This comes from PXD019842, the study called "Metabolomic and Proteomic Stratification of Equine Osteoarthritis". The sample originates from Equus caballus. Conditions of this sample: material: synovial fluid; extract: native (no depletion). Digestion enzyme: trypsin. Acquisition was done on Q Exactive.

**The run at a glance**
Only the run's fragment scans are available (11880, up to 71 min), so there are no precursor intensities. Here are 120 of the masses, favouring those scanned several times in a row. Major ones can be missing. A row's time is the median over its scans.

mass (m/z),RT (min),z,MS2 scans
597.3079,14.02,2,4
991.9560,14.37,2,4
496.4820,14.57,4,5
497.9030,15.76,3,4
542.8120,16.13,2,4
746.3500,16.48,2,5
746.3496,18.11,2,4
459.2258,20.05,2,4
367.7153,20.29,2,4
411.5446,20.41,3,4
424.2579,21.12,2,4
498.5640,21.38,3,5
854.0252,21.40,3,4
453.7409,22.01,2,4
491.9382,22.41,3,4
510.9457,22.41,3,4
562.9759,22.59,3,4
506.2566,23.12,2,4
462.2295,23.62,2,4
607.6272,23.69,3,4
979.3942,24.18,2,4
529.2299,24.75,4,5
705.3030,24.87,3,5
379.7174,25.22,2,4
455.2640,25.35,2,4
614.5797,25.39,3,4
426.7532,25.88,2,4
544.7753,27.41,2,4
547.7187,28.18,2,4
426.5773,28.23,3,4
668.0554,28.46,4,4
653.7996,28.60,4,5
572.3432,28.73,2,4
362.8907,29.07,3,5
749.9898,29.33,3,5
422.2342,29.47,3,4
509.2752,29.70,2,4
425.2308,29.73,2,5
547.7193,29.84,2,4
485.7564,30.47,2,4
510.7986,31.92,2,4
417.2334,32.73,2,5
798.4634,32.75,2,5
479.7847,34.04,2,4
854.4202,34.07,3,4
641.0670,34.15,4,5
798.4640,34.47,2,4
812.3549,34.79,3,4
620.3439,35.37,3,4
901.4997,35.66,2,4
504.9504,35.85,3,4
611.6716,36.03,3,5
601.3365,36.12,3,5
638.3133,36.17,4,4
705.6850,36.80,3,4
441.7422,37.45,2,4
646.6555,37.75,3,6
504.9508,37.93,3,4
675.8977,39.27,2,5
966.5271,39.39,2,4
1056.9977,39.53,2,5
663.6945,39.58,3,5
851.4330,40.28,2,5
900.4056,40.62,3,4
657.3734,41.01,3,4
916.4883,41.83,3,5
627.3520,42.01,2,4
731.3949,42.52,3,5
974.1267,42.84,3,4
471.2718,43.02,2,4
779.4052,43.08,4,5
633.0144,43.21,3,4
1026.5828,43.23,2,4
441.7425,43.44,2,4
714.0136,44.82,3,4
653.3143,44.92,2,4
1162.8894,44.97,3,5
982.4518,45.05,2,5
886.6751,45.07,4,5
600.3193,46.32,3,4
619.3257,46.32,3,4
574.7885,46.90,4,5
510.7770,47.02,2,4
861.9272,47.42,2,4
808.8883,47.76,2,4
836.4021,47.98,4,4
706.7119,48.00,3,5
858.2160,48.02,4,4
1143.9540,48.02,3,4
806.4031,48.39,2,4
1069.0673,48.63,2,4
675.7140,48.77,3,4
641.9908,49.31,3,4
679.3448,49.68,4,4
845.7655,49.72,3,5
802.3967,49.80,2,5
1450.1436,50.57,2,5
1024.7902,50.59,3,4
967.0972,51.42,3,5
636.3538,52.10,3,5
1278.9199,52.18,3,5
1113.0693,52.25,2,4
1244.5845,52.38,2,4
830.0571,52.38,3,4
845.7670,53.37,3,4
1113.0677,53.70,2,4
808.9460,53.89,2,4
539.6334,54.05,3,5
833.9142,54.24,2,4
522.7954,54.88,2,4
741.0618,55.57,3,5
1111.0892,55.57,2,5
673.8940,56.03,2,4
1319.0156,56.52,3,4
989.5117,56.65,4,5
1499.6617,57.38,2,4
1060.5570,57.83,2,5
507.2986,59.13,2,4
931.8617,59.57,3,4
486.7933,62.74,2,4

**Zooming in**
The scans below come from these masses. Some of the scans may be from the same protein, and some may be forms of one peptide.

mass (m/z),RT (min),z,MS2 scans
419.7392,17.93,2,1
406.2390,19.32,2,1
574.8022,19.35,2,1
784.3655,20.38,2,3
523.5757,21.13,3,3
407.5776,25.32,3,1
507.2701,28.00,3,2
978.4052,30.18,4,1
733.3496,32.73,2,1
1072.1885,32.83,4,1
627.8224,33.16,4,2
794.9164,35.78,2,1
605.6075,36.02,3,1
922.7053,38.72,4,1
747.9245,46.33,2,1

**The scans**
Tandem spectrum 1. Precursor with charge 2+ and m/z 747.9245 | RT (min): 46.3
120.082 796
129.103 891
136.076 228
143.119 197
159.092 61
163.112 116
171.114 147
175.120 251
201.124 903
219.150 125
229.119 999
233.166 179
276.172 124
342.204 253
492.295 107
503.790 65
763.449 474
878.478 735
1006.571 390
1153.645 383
Possible identities: {"DLLFKDSALGFLR": "99%"}
Peak identities:
120.08 → imm F
143.12 → int(LG-28)
171.11 → int(LG)
175.12 → y1
201.12 → a2
229.12 → b2
276.17 → int(FK)
342.20 → b3
492.30 → y4
503.79 → y9(2+)
763.45 → y7
878.48 → y8
1006.57 → y9
1153.65 → y10

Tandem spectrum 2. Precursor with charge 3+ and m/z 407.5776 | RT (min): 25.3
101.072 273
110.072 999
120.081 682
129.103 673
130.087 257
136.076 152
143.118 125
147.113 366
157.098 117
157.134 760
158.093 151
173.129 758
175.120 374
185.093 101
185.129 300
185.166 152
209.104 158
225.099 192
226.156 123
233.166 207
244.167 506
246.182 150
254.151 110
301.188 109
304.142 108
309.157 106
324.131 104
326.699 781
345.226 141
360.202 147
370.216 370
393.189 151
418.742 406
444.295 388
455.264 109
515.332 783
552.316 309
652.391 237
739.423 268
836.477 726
Possible identities: {"LASIPSHAVVAR": "99%"}
Peak identities:
110.07 → imm H
157.10 → int(PS-28)
157.13 → a2
158.09 → y1-17
175.12 → y1
185.09 → int(PS)
185.13 → b2
209.10 → int(HA)
225.10 → int(SH)
244.17 → a3
254.15 → b3-18
326.70 → y6(2+)
345.23 → y3
370.22 → y7(2+)
393.19 → int(PSHA)
418.74 → y8(2+)
444.30 → y4
515.33 → y5
652.39 → y6
739.42 → y7
836.48 → y8

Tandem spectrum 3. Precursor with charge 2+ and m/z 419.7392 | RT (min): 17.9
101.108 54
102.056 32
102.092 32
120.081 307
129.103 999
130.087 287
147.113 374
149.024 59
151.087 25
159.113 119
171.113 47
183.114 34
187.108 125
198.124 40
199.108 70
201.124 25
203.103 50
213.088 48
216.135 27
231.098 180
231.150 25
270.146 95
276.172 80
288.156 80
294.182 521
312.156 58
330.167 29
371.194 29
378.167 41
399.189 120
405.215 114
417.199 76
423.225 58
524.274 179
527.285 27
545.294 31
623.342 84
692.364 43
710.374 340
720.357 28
Possible identities: {"KSVTEFK": "99%"}
Peak identities:
101.11 → a1
102.06 → imm E
120.08 → imm F
129.10 → y1-18
130.09 → y1-17
147.11 → y1
159.11 → int(SV-28)
183.11 → int(VT-18)
187.11 → int(SV)
198.12 → b2-18
199.11 → b2-17
201.12 → int(VT)
203.10 → int(TE-28)
213.09 → int(TE-18)
216.14 → b2
231.10 → int(TE)
270.15 → int(SVT-18)
276.17 → y2-18
288.16 → int(SVT)
294.18 → y2
312.16 → int(VTE-18)
330.17 → int(VTE)
378.17 → int(TEF)
405.22 → y3-18
417.20 → int(SVTE)
423.23 → y3
524.27 → y4
527.29 → b5-18
545.29 → b5
623.34 → y5
692.36 → b6
710.37 → y6

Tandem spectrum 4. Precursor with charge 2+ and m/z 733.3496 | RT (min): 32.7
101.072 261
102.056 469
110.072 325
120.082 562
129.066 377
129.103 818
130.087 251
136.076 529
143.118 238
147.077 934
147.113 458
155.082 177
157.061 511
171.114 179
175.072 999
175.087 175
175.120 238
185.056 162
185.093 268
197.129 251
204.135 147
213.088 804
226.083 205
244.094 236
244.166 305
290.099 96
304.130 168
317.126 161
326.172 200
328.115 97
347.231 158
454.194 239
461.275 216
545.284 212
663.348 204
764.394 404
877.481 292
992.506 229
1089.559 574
Possible identities: {"SSSDPDLTW[Oxidation]NSLK": "90%"}
Peak identities:
129.10 → y1-18
130.09 → y1-17
147.08 → a2
147.11 → y1
157.06 → b2-18
175.07 → b2
185.09 → int(DP-28)
213.09 → int(DP)
244.09 → b3-18
290.10 → int(SSD)
304.13 → int(TW[Oxidation])
317.13 → int(W[Oxidation]N)
326.17 → int(PDL)
328.12 → int(DPD)
347.23 → y3
461.28 → y4
545.28 → y9(2+)
663.35 → y5
764.39 → y6
877.48 → y7
992.51 → y8
1089.56 → y9

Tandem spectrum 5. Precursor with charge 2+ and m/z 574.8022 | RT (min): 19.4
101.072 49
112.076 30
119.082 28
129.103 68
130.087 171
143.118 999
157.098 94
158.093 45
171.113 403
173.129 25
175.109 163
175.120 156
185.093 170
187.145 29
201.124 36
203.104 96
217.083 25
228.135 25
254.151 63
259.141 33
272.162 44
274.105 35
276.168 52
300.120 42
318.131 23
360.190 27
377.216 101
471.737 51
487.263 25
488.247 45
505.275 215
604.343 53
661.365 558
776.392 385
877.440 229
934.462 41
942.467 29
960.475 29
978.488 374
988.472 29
Possible identities: {"AVTTDGVQTTR": "99%"}
Peak identities:
101.07 → imm Q
129.10 → int(GV-28)
143.12 → a2
157.10 → int(GV)
158.09 → y1-17
171.11 → b2
173.13 → int(VT-28)
175.11 → int(TT-28)
175.12 → y1
185.09 → int(TT-18)
201.12 → int(VT)
203.10 → int(TT)
217.08 → int(TD)
228.14 → int(VQ)
254.15 → b3-18
259.14 → y2-17
272.16 → b3
274.11 → int(TDG)
276.17 → y2
300.12 → int(TTD-18)
318.13 → int(TTD)
360.19 → y3-17
377.22 → y3
487.26 → y4-18
488.25 → y4-17
505.28 → y4
604.34 → y5
661.37 → y6
776.39 → y7
877.44 → y8
960.48 → y9-18
978.49 → y9

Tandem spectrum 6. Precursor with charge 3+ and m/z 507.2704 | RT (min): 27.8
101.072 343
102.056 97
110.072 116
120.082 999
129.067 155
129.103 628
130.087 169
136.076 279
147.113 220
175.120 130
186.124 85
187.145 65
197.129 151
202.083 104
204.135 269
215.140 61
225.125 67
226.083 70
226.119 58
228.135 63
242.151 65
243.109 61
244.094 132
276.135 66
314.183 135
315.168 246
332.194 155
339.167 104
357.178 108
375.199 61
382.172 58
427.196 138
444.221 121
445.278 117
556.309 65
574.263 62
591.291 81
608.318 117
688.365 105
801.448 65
Possible identities: {"KNSNFQLN[Deamidated]QLQGK": "85%", "KNSNFQLNQ[Deamidated]LQGK": "10%"}
The site of the modification is ambiguous.
Peak identities, assuming the first:
101.07 → imm Q
120.08 → imm F
129.10 → y1-18
130.09 → y1-17
147.11 → y1
186.12 → y2-18
202.08 → int(NS)
204.14 → y2
226.12 → b2-17
242.15 → int(QL)
244.09 → int(N[Deamidated]Q)
276.14 → int(FQ)
314.18 → y3-18
315.17 → y3-17
332.19 → y3
357.18 → int(QLN[Deamidated])
427.20 → b4-17
444.22 → b4
445.28 → y4
556.31 → y5-17
574.26 → b5-17
591.29 → b5
688.37 → y6
801.45 → y7

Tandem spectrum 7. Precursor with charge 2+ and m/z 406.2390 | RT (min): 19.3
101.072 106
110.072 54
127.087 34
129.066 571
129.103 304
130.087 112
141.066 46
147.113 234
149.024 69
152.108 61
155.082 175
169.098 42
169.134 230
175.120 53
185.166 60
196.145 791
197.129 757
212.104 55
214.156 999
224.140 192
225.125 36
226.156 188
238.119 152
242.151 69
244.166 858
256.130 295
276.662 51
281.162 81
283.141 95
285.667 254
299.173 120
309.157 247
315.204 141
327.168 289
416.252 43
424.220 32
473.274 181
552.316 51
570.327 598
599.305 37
Possible identities: {"QIPGTAPK": "99%"}
Peak identities:
101.07 → a1
127.09 → int(PG-28)
129.10 → y1-18
130.09 → y1-17
147.11 → y1
155.08 → int(PG)
169.10 → int(AP)
214.16 → a2
224.14 → b2-18
225.13 → b2-17
226.16 → y2-18
238.12 → int(PGT-18)
242.15 → b2
244.17 → y2
256.13 → int(PGT)
276.66 → y6-18(2+)
285.67 → y6(2+)
315.20 → y3
327.17 → int(PGTA)
416.25 → y4
424.22 → int(PGTAP)
473.27 → y5
552.32 → y6-18
570.33 → y6

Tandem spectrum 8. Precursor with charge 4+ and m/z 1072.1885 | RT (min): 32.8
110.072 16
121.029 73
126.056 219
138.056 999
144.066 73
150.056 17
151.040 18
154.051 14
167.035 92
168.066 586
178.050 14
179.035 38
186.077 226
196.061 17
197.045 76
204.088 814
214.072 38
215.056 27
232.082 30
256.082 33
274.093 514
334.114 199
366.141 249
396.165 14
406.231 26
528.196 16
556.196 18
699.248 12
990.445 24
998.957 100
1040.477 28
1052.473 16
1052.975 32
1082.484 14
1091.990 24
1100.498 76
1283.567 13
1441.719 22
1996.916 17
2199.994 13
Possible identities: no peptide assigned

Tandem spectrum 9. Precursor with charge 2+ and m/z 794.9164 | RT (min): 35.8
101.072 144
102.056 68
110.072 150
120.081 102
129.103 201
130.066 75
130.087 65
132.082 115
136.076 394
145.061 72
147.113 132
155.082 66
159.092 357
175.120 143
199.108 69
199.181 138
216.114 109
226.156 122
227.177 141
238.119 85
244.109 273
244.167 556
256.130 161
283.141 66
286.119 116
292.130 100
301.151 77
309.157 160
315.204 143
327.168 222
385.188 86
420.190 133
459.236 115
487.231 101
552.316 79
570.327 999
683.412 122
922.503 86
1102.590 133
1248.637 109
Compared with scan 7, the neutral mass is about 777.35 Da heavier. The peaks in common include that scan's y1, y2, y3 and y6.
Possible identities: {"[Carbamidomethyl]-SVGWYQQIPGTAPK": "85%", "other": "15%"}
Peak identities:
101.07 → imm Q
129.10 → y1-18
130.09 → y1-17
136.08 → imm Y
145.06 → b1
147.11 → y1
155.08 → int(PG)
159.09 → imm W
216.11 → int(GW-28)
226.16 → y2-18
238.12 → int(PGT-18)
244.11 → int(GW)
244.17 → y2
256.13 → int(PGT)
283.14 → b3-18
292.13 → int(YQ)
301.15 → b3
315.20 → y3
327.17 → int(PGTA)
420.19 → int(YQQ)
459.24 → a4
487.23 → b4
552.32 → y6-18
570.33 → y6
683.41 → y7
922.50 → y9-17
1102.59 → y10

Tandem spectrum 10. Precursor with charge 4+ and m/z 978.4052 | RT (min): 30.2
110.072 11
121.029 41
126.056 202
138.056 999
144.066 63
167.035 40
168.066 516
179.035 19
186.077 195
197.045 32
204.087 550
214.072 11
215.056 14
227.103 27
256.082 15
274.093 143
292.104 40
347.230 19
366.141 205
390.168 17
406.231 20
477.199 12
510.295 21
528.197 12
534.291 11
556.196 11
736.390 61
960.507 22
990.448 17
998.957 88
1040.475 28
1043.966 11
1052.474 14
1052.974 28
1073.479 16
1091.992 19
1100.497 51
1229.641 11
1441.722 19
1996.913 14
Possible identities: {"N[Glycan:HexNAc4Hex5NeuAc1]GSHC[Carbamidomethyl]PDKFC[Carbamidomethyl]LFQSATK": "90%"}
Peak identities:
110.07 → imm H
138.06 → ox HexNAc fragment
144.07 → ox HexNAc fragment
168.07 → ox HexNAc-2H2O
186.08 → ox HexNAc-H2O
204.09 → ox HexNAc
274.09 → ox NeuAc-H2O
292.10 → ox NeuAc
366.14 → ox HexHexNAc
406.23 → y4
528.20 → ox Hex2HexNAc
534.29 → y5
556.20 → b5
998.96 → Y0(2+)
1100.50 → Y1(2+)
1229.64 → y10
1441.72 → y12
1996.91 → Y0

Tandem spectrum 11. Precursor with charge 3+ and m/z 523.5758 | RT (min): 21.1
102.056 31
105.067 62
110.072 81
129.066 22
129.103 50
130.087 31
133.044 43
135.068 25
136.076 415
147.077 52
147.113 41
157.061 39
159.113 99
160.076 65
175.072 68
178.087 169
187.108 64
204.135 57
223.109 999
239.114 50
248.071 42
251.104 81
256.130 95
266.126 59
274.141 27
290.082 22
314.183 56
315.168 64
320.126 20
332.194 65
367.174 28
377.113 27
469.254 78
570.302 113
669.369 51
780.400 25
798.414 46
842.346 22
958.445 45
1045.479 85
Possible identities: {"SYSSVSC[Carbamidomethyl]Q[Deamidated]VTHQGK": "99%"}
Peak identities:
110.07 → imm H
129.10 → y1-18
130.09 → y1-17
133.04 → imm C(cam)
136.08 → imm Y
147.08 → int(SS-28)
147.11 → y1
157.06 → int(SS-18)
175.07 → int(SS)
187.11 → y2-17
204.14 → y2
223.11 → a2
239.11 → int(TH)
248.07 → int(SC[Carbamidomethyl])
251.10 → b2
256.13 → int(SSV-18)
266.13 → int(HQ)
274.14 → int(SSV)
290.08 → int(C[Carbamidomethyl]Q[Deamidated])
314.18 → y3-18
315.17 → y3-17
320.13 → b3-18
332.19 → y3
367.17 → int(THQ)
377.11 → int(SC[Carbamidomethyl]Q[Deamidated])
469.25 → y4
570.30 → y5
669.37 → y6
780.40 → y7-18
798.41 → y7
958.45 → y8
1045.48 → y9

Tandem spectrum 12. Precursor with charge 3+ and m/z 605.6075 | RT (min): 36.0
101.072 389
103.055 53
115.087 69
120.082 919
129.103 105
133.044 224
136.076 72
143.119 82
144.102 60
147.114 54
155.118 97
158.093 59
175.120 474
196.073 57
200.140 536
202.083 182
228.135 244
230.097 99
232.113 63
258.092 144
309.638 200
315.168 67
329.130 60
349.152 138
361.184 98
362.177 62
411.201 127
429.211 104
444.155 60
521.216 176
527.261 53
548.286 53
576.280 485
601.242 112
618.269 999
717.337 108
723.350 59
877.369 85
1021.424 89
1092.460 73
Possible identities: {"[Carbamidomethyl]-AVSNFFAGSC[Carbamidomethyl]VPC[Carbamidomethyl]ADR": "75%", "other": "25%"}
Peak identities:
101.07 → a1
120.08 → imm F
133.04 → imm C(cam)
158.09 → y1-17
175.12 → y1
200.14 → a2
202.08 → int(SN)
228.14 → b2
230.10 → int(PC[Carbamidomethyl]-28)
258.09 → int(PC[Carbamidomethyl])
309.64 → y5(2+)
315.17 → b3
329.13 → int(PC[Carbamidomethyl]A)
349.15 → int(SNF)
361.18 → y3
411.20 → b4-18
429.21 → b4
444.16 → int(PC[Carbamidomethyl]AD)
521.22 → y4
548.29 → a5
576.28 → b5
601.24 → y5-17
618.27 → y5
717.34 → y6
723.35 → b6
877.37 → y7
1021.42 → y9
1092.46 → y10

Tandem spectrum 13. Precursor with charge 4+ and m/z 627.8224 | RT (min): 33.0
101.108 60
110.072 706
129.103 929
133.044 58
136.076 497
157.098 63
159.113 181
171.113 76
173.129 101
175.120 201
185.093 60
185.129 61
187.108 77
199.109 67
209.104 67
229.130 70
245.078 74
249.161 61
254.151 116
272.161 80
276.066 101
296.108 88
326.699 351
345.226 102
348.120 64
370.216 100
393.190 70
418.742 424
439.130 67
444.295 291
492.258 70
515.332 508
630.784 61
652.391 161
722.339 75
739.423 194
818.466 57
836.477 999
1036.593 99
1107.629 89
Compared with scan 2, this peptide measures about 1287.55 Da heavier. Shared peaks include scan 2's y4, y5, y6, y6(2+), y7, y7(2+), y8 and y8(2+).
Possible identities: {"KSVDEYKDC[Carbamidomethyl]YLASIPSHAVVAR": "90%"}
Peak identities:
101.11 → a1
110.07 → imm H
133.04 → imm C(cam)
136.08 → imm Y
157.10 → int(PS-28)
159.11 → int(SV-28)
171.11 → int(AV)
175.12 → y1
185.09 → int(PS)
185.13 → int(LA)
187.11 → int(SV)
199.11 → b2-17
209.10 → int(HA)
229.13 → y2-17
245.08 → int(DE)
254.15 → int(LAS-18)
272.16 → int(LAS)
276.07 → int(DC[Carbamidomethyl])
326.70 → y6(2+)
345.23 → y3
370.22 → y7(2+)
393.19 → int(PSHA)
418.74 → y8(2+)
439.13 → int(DC[Carbamidomethyl]Y)
444.30 → y4
492.26 → int(PSHAV)
515.33 → y5
652.39 → y6
722.34 → b6
739.42 → y7
818.47 → y8-18
836.48 → y8
1036.59 → y10
1107.63 → y11

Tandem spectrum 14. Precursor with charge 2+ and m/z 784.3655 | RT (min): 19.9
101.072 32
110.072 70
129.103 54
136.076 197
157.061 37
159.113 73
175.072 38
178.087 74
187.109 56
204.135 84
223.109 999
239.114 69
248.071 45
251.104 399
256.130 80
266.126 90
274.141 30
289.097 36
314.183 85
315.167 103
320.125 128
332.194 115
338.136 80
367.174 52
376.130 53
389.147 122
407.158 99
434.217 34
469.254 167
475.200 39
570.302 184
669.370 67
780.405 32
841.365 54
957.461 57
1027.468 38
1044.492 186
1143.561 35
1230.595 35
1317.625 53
Compared with scan 11, this peptide measures about 0.99 Da lighter. Recurring here: that scan's b2, y2, y3, y4, y5 and y6. Moved by the same mass: that scan's y8 to 957.46, y9 to 1044.49.
Possible identities: {"SYSSVSC[Carbamidomethyl]QVTHQGK": "99%"}
Peak identities:
101.07 → imm Q
110.07 → imm H
129.10 → y1-18
136.08 → imm Y
157.06 → int(SS-18)
175.07 → int(SS)
187.11 → y2-17
204.14 → y2
223.11 → a2
239.11 → int(TH)
248.07 → int(SC[Carbamidomethyl])
251.10 → b2
256.13 → int(SSV-18)
266.13 → int(HQ)
274.14 → int(SSV)
289.10 → int(C[Carbamidomethyl]Q)
314.18 → y3-18
315.17 → y3-17
320.13 → b3-18
332.19 → y3
338.14 → b3
367.17 → int(THQ)
376.13 → int(SC[Carbamidomethyl]Q)
407.16 → b4-18
469.25 → y4
475.20 → int(VSC[Carbamidomethyl]Q)
570.30 → y5
669.37 → y6
780.41 → y7-17
957.46 → y8
1027.47 → y9-17
1044.49 → y9
1143.56 → y10
1230.60 → y11
1317.63 → y12

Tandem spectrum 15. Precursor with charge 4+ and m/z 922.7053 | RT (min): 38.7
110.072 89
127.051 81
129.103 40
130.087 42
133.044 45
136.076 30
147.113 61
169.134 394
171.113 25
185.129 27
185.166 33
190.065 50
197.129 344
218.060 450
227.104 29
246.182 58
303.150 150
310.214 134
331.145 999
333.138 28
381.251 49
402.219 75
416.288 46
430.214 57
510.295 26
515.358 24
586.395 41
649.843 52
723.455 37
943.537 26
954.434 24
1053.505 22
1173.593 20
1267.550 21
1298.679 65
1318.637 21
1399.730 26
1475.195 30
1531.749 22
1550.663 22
Possible identities: {"C[Carbamidomethyl]GLVPVLAENYETRPGSAC[Carbamidomethyl]VDTPEEGYHAVAVVK": "90%"}
Peak identities:
110.07 → imm H
129.10 → y1-18
130.09 → y1-17
133.04 → a1
136.08 → imm Y
147.11 → y1
169.13 → int(VP-28)
171.11 → int(GL)
185.13 → int(LA)
190.07 → a2
197.13 → int(VP)
218.06 → b2
227.10 → int(PE)
246.18 → y2
303.15 → a3
310.21 → int(LVP)
331.15 → b3
381.25 → int(PVLA)
402.22 → a4
416.29 → y4
430.21 → b4
510.30 → int(PVLAE)
515.36 → y5
586.40 → y6
649.84 → y12(2+)
723.46 → y7
943.54 → y9
1298.68 → y12
1399.73 → y13
1475.20 → y27(2+)
1531.75 → y28(2+)

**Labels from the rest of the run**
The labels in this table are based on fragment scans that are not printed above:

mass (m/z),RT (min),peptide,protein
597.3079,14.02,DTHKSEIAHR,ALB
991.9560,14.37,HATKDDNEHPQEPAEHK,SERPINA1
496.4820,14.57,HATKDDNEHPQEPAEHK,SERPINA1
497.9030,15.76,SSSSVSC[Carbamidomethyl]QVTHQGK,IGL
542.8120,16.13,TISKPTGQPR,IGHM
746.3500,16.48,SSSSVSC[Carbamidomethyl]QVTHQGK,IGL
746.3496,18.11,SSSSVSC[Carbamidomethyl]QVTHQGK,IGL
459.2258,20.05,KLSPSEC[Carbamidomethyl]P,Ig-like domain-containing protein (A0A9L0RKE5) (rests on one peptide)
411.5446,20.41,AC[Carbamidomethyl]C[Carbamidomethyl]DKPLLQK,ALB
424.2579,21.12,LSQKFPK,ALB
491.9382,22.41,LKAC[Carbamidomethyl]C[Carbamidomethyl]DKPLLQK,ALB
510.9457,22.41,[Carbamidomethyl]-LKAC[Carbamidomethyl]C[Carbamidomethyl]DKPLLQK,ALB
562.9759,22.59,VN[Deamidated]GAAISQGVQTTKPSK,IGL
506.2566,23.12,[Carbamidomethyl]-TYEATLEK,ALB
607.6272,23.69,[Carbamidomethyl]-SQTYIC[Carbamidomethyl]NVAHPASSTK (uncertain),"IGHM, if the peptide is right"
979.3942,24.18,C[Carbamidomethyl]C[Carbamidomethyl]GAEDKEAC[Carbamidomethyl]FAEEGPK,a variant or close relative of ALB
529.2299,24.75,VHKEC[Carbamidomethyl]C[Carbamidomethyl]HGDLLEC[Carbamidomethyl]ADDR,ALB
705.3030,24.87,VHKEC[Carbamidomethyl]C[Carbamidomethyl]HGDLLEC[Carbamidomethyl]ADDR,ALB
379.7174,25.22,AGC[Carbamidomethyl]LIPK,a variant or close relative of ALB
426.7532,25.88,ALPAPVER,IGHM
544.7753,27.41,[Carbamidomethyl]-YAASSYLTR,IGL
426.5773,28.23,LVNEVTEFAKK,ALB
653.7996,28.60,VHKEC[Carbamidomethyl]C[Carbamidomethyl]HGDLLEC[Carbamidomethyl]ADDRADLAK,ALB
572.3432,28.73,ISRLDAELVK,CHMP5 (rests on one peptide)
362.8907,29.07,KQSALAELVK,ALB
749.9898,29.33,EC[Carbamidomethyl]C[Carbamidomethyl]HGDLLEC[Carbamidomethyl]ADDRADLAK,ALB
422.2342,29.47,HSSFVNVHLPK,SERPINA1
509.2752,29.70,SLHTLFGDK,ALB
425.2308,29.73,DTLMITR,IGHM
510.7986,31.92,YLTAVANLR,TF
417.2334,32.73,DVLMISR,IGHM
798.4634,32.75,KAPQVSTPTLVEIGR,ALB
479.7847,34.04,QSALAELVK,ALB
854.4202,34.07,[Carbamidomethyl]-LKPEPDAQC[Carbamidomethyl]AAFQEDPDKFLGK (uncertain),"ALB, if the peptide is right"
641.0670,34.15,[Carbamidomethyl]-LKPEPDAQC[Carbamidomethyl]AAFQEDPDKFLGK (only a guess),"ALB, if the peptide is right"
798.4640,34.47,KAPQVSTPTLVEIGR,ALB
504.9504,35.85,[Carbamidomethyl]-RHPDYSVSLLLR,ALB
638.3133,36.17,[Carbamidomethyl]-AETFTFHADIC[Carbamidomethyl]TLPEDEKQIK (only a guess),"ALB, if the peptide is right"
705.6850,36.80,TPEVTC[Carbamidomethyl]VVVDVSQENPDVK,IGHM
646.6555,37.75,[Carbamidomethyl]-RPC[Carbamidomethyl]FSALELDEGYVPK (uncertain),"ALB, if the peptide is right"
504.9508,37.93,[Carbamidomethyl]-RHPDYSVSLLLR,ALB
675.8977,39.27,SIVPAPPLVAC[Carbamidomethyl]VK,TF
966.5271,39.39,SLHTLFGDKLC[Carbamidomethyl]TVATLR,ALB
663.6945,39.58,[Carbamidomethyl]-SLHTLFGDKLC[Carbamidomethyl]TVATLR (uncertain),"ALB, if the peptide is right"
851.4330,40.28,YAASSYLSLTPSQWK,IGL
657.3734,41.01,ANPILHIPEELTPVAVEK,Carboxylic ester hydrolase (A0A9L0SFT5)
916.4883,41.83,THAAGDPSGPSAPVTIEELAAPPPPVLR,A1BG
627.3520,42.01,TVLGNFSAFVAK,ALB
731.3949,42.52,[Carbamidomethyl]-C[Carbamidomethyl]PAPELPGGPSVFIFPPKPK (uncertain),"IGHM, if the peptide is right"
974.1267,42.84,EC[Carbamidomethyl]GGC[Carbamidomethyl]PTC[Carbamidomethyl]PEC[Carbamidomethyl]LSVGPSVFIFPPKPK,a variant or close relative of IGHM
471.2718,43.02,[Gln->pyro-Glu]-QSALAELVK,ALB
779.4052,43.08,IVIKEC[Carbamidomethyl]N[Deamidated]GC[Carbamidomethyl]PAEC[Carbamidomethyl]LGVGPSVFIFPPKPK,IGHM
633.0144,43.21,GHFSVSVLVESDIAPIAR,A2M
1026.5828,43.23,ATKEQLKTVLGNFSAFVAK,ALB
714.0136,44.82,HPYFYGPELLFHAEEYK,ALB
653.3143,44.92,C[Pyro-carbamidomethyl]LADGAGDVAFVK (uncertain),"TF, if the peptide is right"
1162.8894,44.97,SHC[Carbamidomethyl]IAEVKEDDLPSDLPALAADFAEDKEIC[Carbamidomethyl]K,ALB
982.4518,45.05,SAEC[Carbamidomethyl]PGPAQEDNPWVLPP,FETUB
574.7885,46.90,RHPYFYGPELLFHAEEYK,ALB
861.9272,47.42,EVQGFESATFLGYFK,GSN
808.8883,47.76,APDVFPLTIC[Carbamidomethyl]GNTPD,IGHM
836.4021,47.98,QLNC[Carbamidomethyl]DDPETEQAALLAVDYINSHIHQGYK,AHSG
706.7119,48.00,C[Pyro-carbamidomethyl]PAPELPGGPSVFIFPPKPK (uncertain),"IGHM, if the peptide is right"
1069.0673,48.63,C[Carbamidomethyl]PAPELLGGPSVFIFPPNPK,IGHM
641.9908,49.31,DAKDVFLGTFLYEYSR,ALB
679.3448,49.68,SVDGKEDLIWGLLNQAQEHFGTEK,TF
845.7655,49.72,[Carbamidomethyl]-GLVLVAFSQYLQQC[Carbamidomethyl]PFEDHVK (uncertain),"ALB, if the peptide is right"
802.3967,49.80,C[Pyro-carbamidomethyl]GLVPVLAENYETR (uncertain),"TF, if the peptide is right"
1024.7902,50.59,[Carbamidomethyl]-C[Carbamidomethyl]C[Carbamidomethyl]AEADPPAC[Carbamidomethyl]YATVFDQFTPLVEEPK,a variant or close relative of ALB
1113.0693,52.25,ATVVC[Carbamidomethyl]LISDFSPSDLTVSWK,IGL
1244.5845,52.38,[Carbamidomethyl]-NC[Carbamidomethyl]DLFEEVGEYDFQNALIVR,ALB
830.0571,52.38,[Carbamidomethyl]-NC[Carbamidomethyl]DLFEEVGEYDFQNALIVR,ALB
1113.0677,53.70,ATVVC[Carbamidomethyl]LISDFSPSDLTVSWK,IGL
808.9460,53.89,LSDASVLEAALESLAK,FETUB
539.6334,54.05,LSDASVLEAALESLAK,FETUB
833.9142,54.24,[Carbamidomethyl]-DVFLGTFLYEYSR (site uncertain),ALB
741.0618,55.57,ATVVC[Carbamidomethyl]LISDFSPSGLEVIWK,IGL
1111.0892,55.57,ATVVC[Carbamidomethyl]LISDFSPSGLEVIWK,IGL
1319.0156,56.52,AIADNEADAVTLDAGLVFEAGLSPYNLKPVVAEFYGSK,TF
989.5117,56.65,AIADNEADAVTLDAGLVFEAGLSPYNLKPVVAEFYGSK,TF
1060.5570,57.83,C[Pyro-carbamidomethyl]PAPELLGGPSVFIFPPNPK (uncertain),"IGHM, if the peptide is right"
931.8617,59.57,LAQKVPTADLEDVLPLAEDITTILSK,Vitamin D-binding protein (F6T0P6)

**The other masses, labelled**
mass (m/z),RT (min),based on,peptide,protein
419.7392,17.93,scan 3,KSVTEFK,TF
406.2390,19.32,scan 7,QIPGTAPK,IGL
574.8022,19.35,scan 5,AVTTDGVQTTR,IGL
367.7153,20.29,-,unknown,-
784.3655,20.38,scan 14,SYSSVSC[Carbamidomethyl]QVTHQGK,a variant or close relative of IGL
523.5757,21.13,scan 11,SYSSVSC[Carbamidomethyl]Q[Deamidated]VTHQGK,a variant or close relative of IGL
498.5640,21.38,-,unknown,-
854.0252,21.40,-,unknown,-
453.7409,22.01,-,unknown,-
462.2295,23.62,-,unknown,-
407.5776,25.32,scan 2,LASIPSHAVVAR,TF
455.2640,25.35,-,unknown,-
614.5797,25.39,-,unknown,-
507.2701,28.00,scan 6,KNSNFQLN[Deamidated]QLQGK (site uncertain),TF
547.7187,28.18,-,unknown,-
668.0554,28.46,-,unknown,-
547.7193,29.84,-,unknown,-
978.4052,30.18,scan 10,N[Glycan:HexNAc4Hex5NeuAc1]GSHC[Carbamidomethyl]PDKFC[Carbamidomethyl]LFQSATK,TF
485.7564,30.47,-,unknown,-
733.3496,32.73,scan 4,SSSDPDLTW[Oxidation]NSLK,TF
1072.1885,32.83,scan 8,unknown,-
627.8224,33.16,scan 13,KSVDEYKDC[Carbamidomethyl]YLASIPSHAVVAR,TF
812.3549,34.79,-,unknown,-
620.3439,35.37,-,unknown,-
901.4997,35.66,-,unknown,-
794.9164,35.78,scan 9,[Carbamidomethyl]-SVGWYQQIPGTAPK,a variant or close relative of IGL
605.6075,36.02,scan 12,[Carbamidomethyl]-AVSNFFAGSC[Carbamidomethyl]VPC[Carbamidomethyl]ADR (uncertain),"TF, if the peptide is right"
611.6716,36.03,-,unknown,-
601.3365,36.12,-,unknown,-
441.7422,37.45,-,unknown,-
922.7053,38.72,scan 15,C[Carbamidomethyl]GLVPVLAENYETRPGSAC[Carbamidomethyl]VDTPEEGYHAVAVVK,a variant or close relative of TF
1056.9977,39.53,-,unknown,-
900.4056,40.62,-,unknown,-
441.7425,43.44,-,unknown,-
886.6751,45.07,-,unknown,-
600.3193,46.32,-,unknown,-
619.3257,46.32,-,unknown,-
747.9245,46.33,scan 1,DLLFKDSALGFLR,TF
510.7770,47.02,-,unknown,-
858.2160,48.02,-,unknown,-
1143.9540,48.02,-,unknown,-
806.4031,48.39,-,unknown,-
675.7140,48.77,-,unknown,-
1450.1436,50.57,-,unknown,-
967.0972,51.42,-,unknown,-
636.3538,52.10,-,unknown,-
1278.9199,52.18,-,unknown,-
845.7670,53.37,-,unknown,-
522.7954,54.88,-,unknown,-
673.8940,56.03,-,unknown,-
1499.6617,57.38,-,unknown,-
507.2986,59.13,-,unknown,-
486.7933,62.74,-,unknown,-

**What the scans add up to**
- Scans 1, 2, 3, 4, 6, 10, 13 and 15: 8 peptides of Serotransferrin (TF, P27425) or of its close relatives. Scan 12 may belong here too.
- Scans 5, 7, 9, 11 and 14: 4 peptides of Immmunoglobulin lambda light chain variable region (IGL, A0A0A1E6K4) or of its close relatives.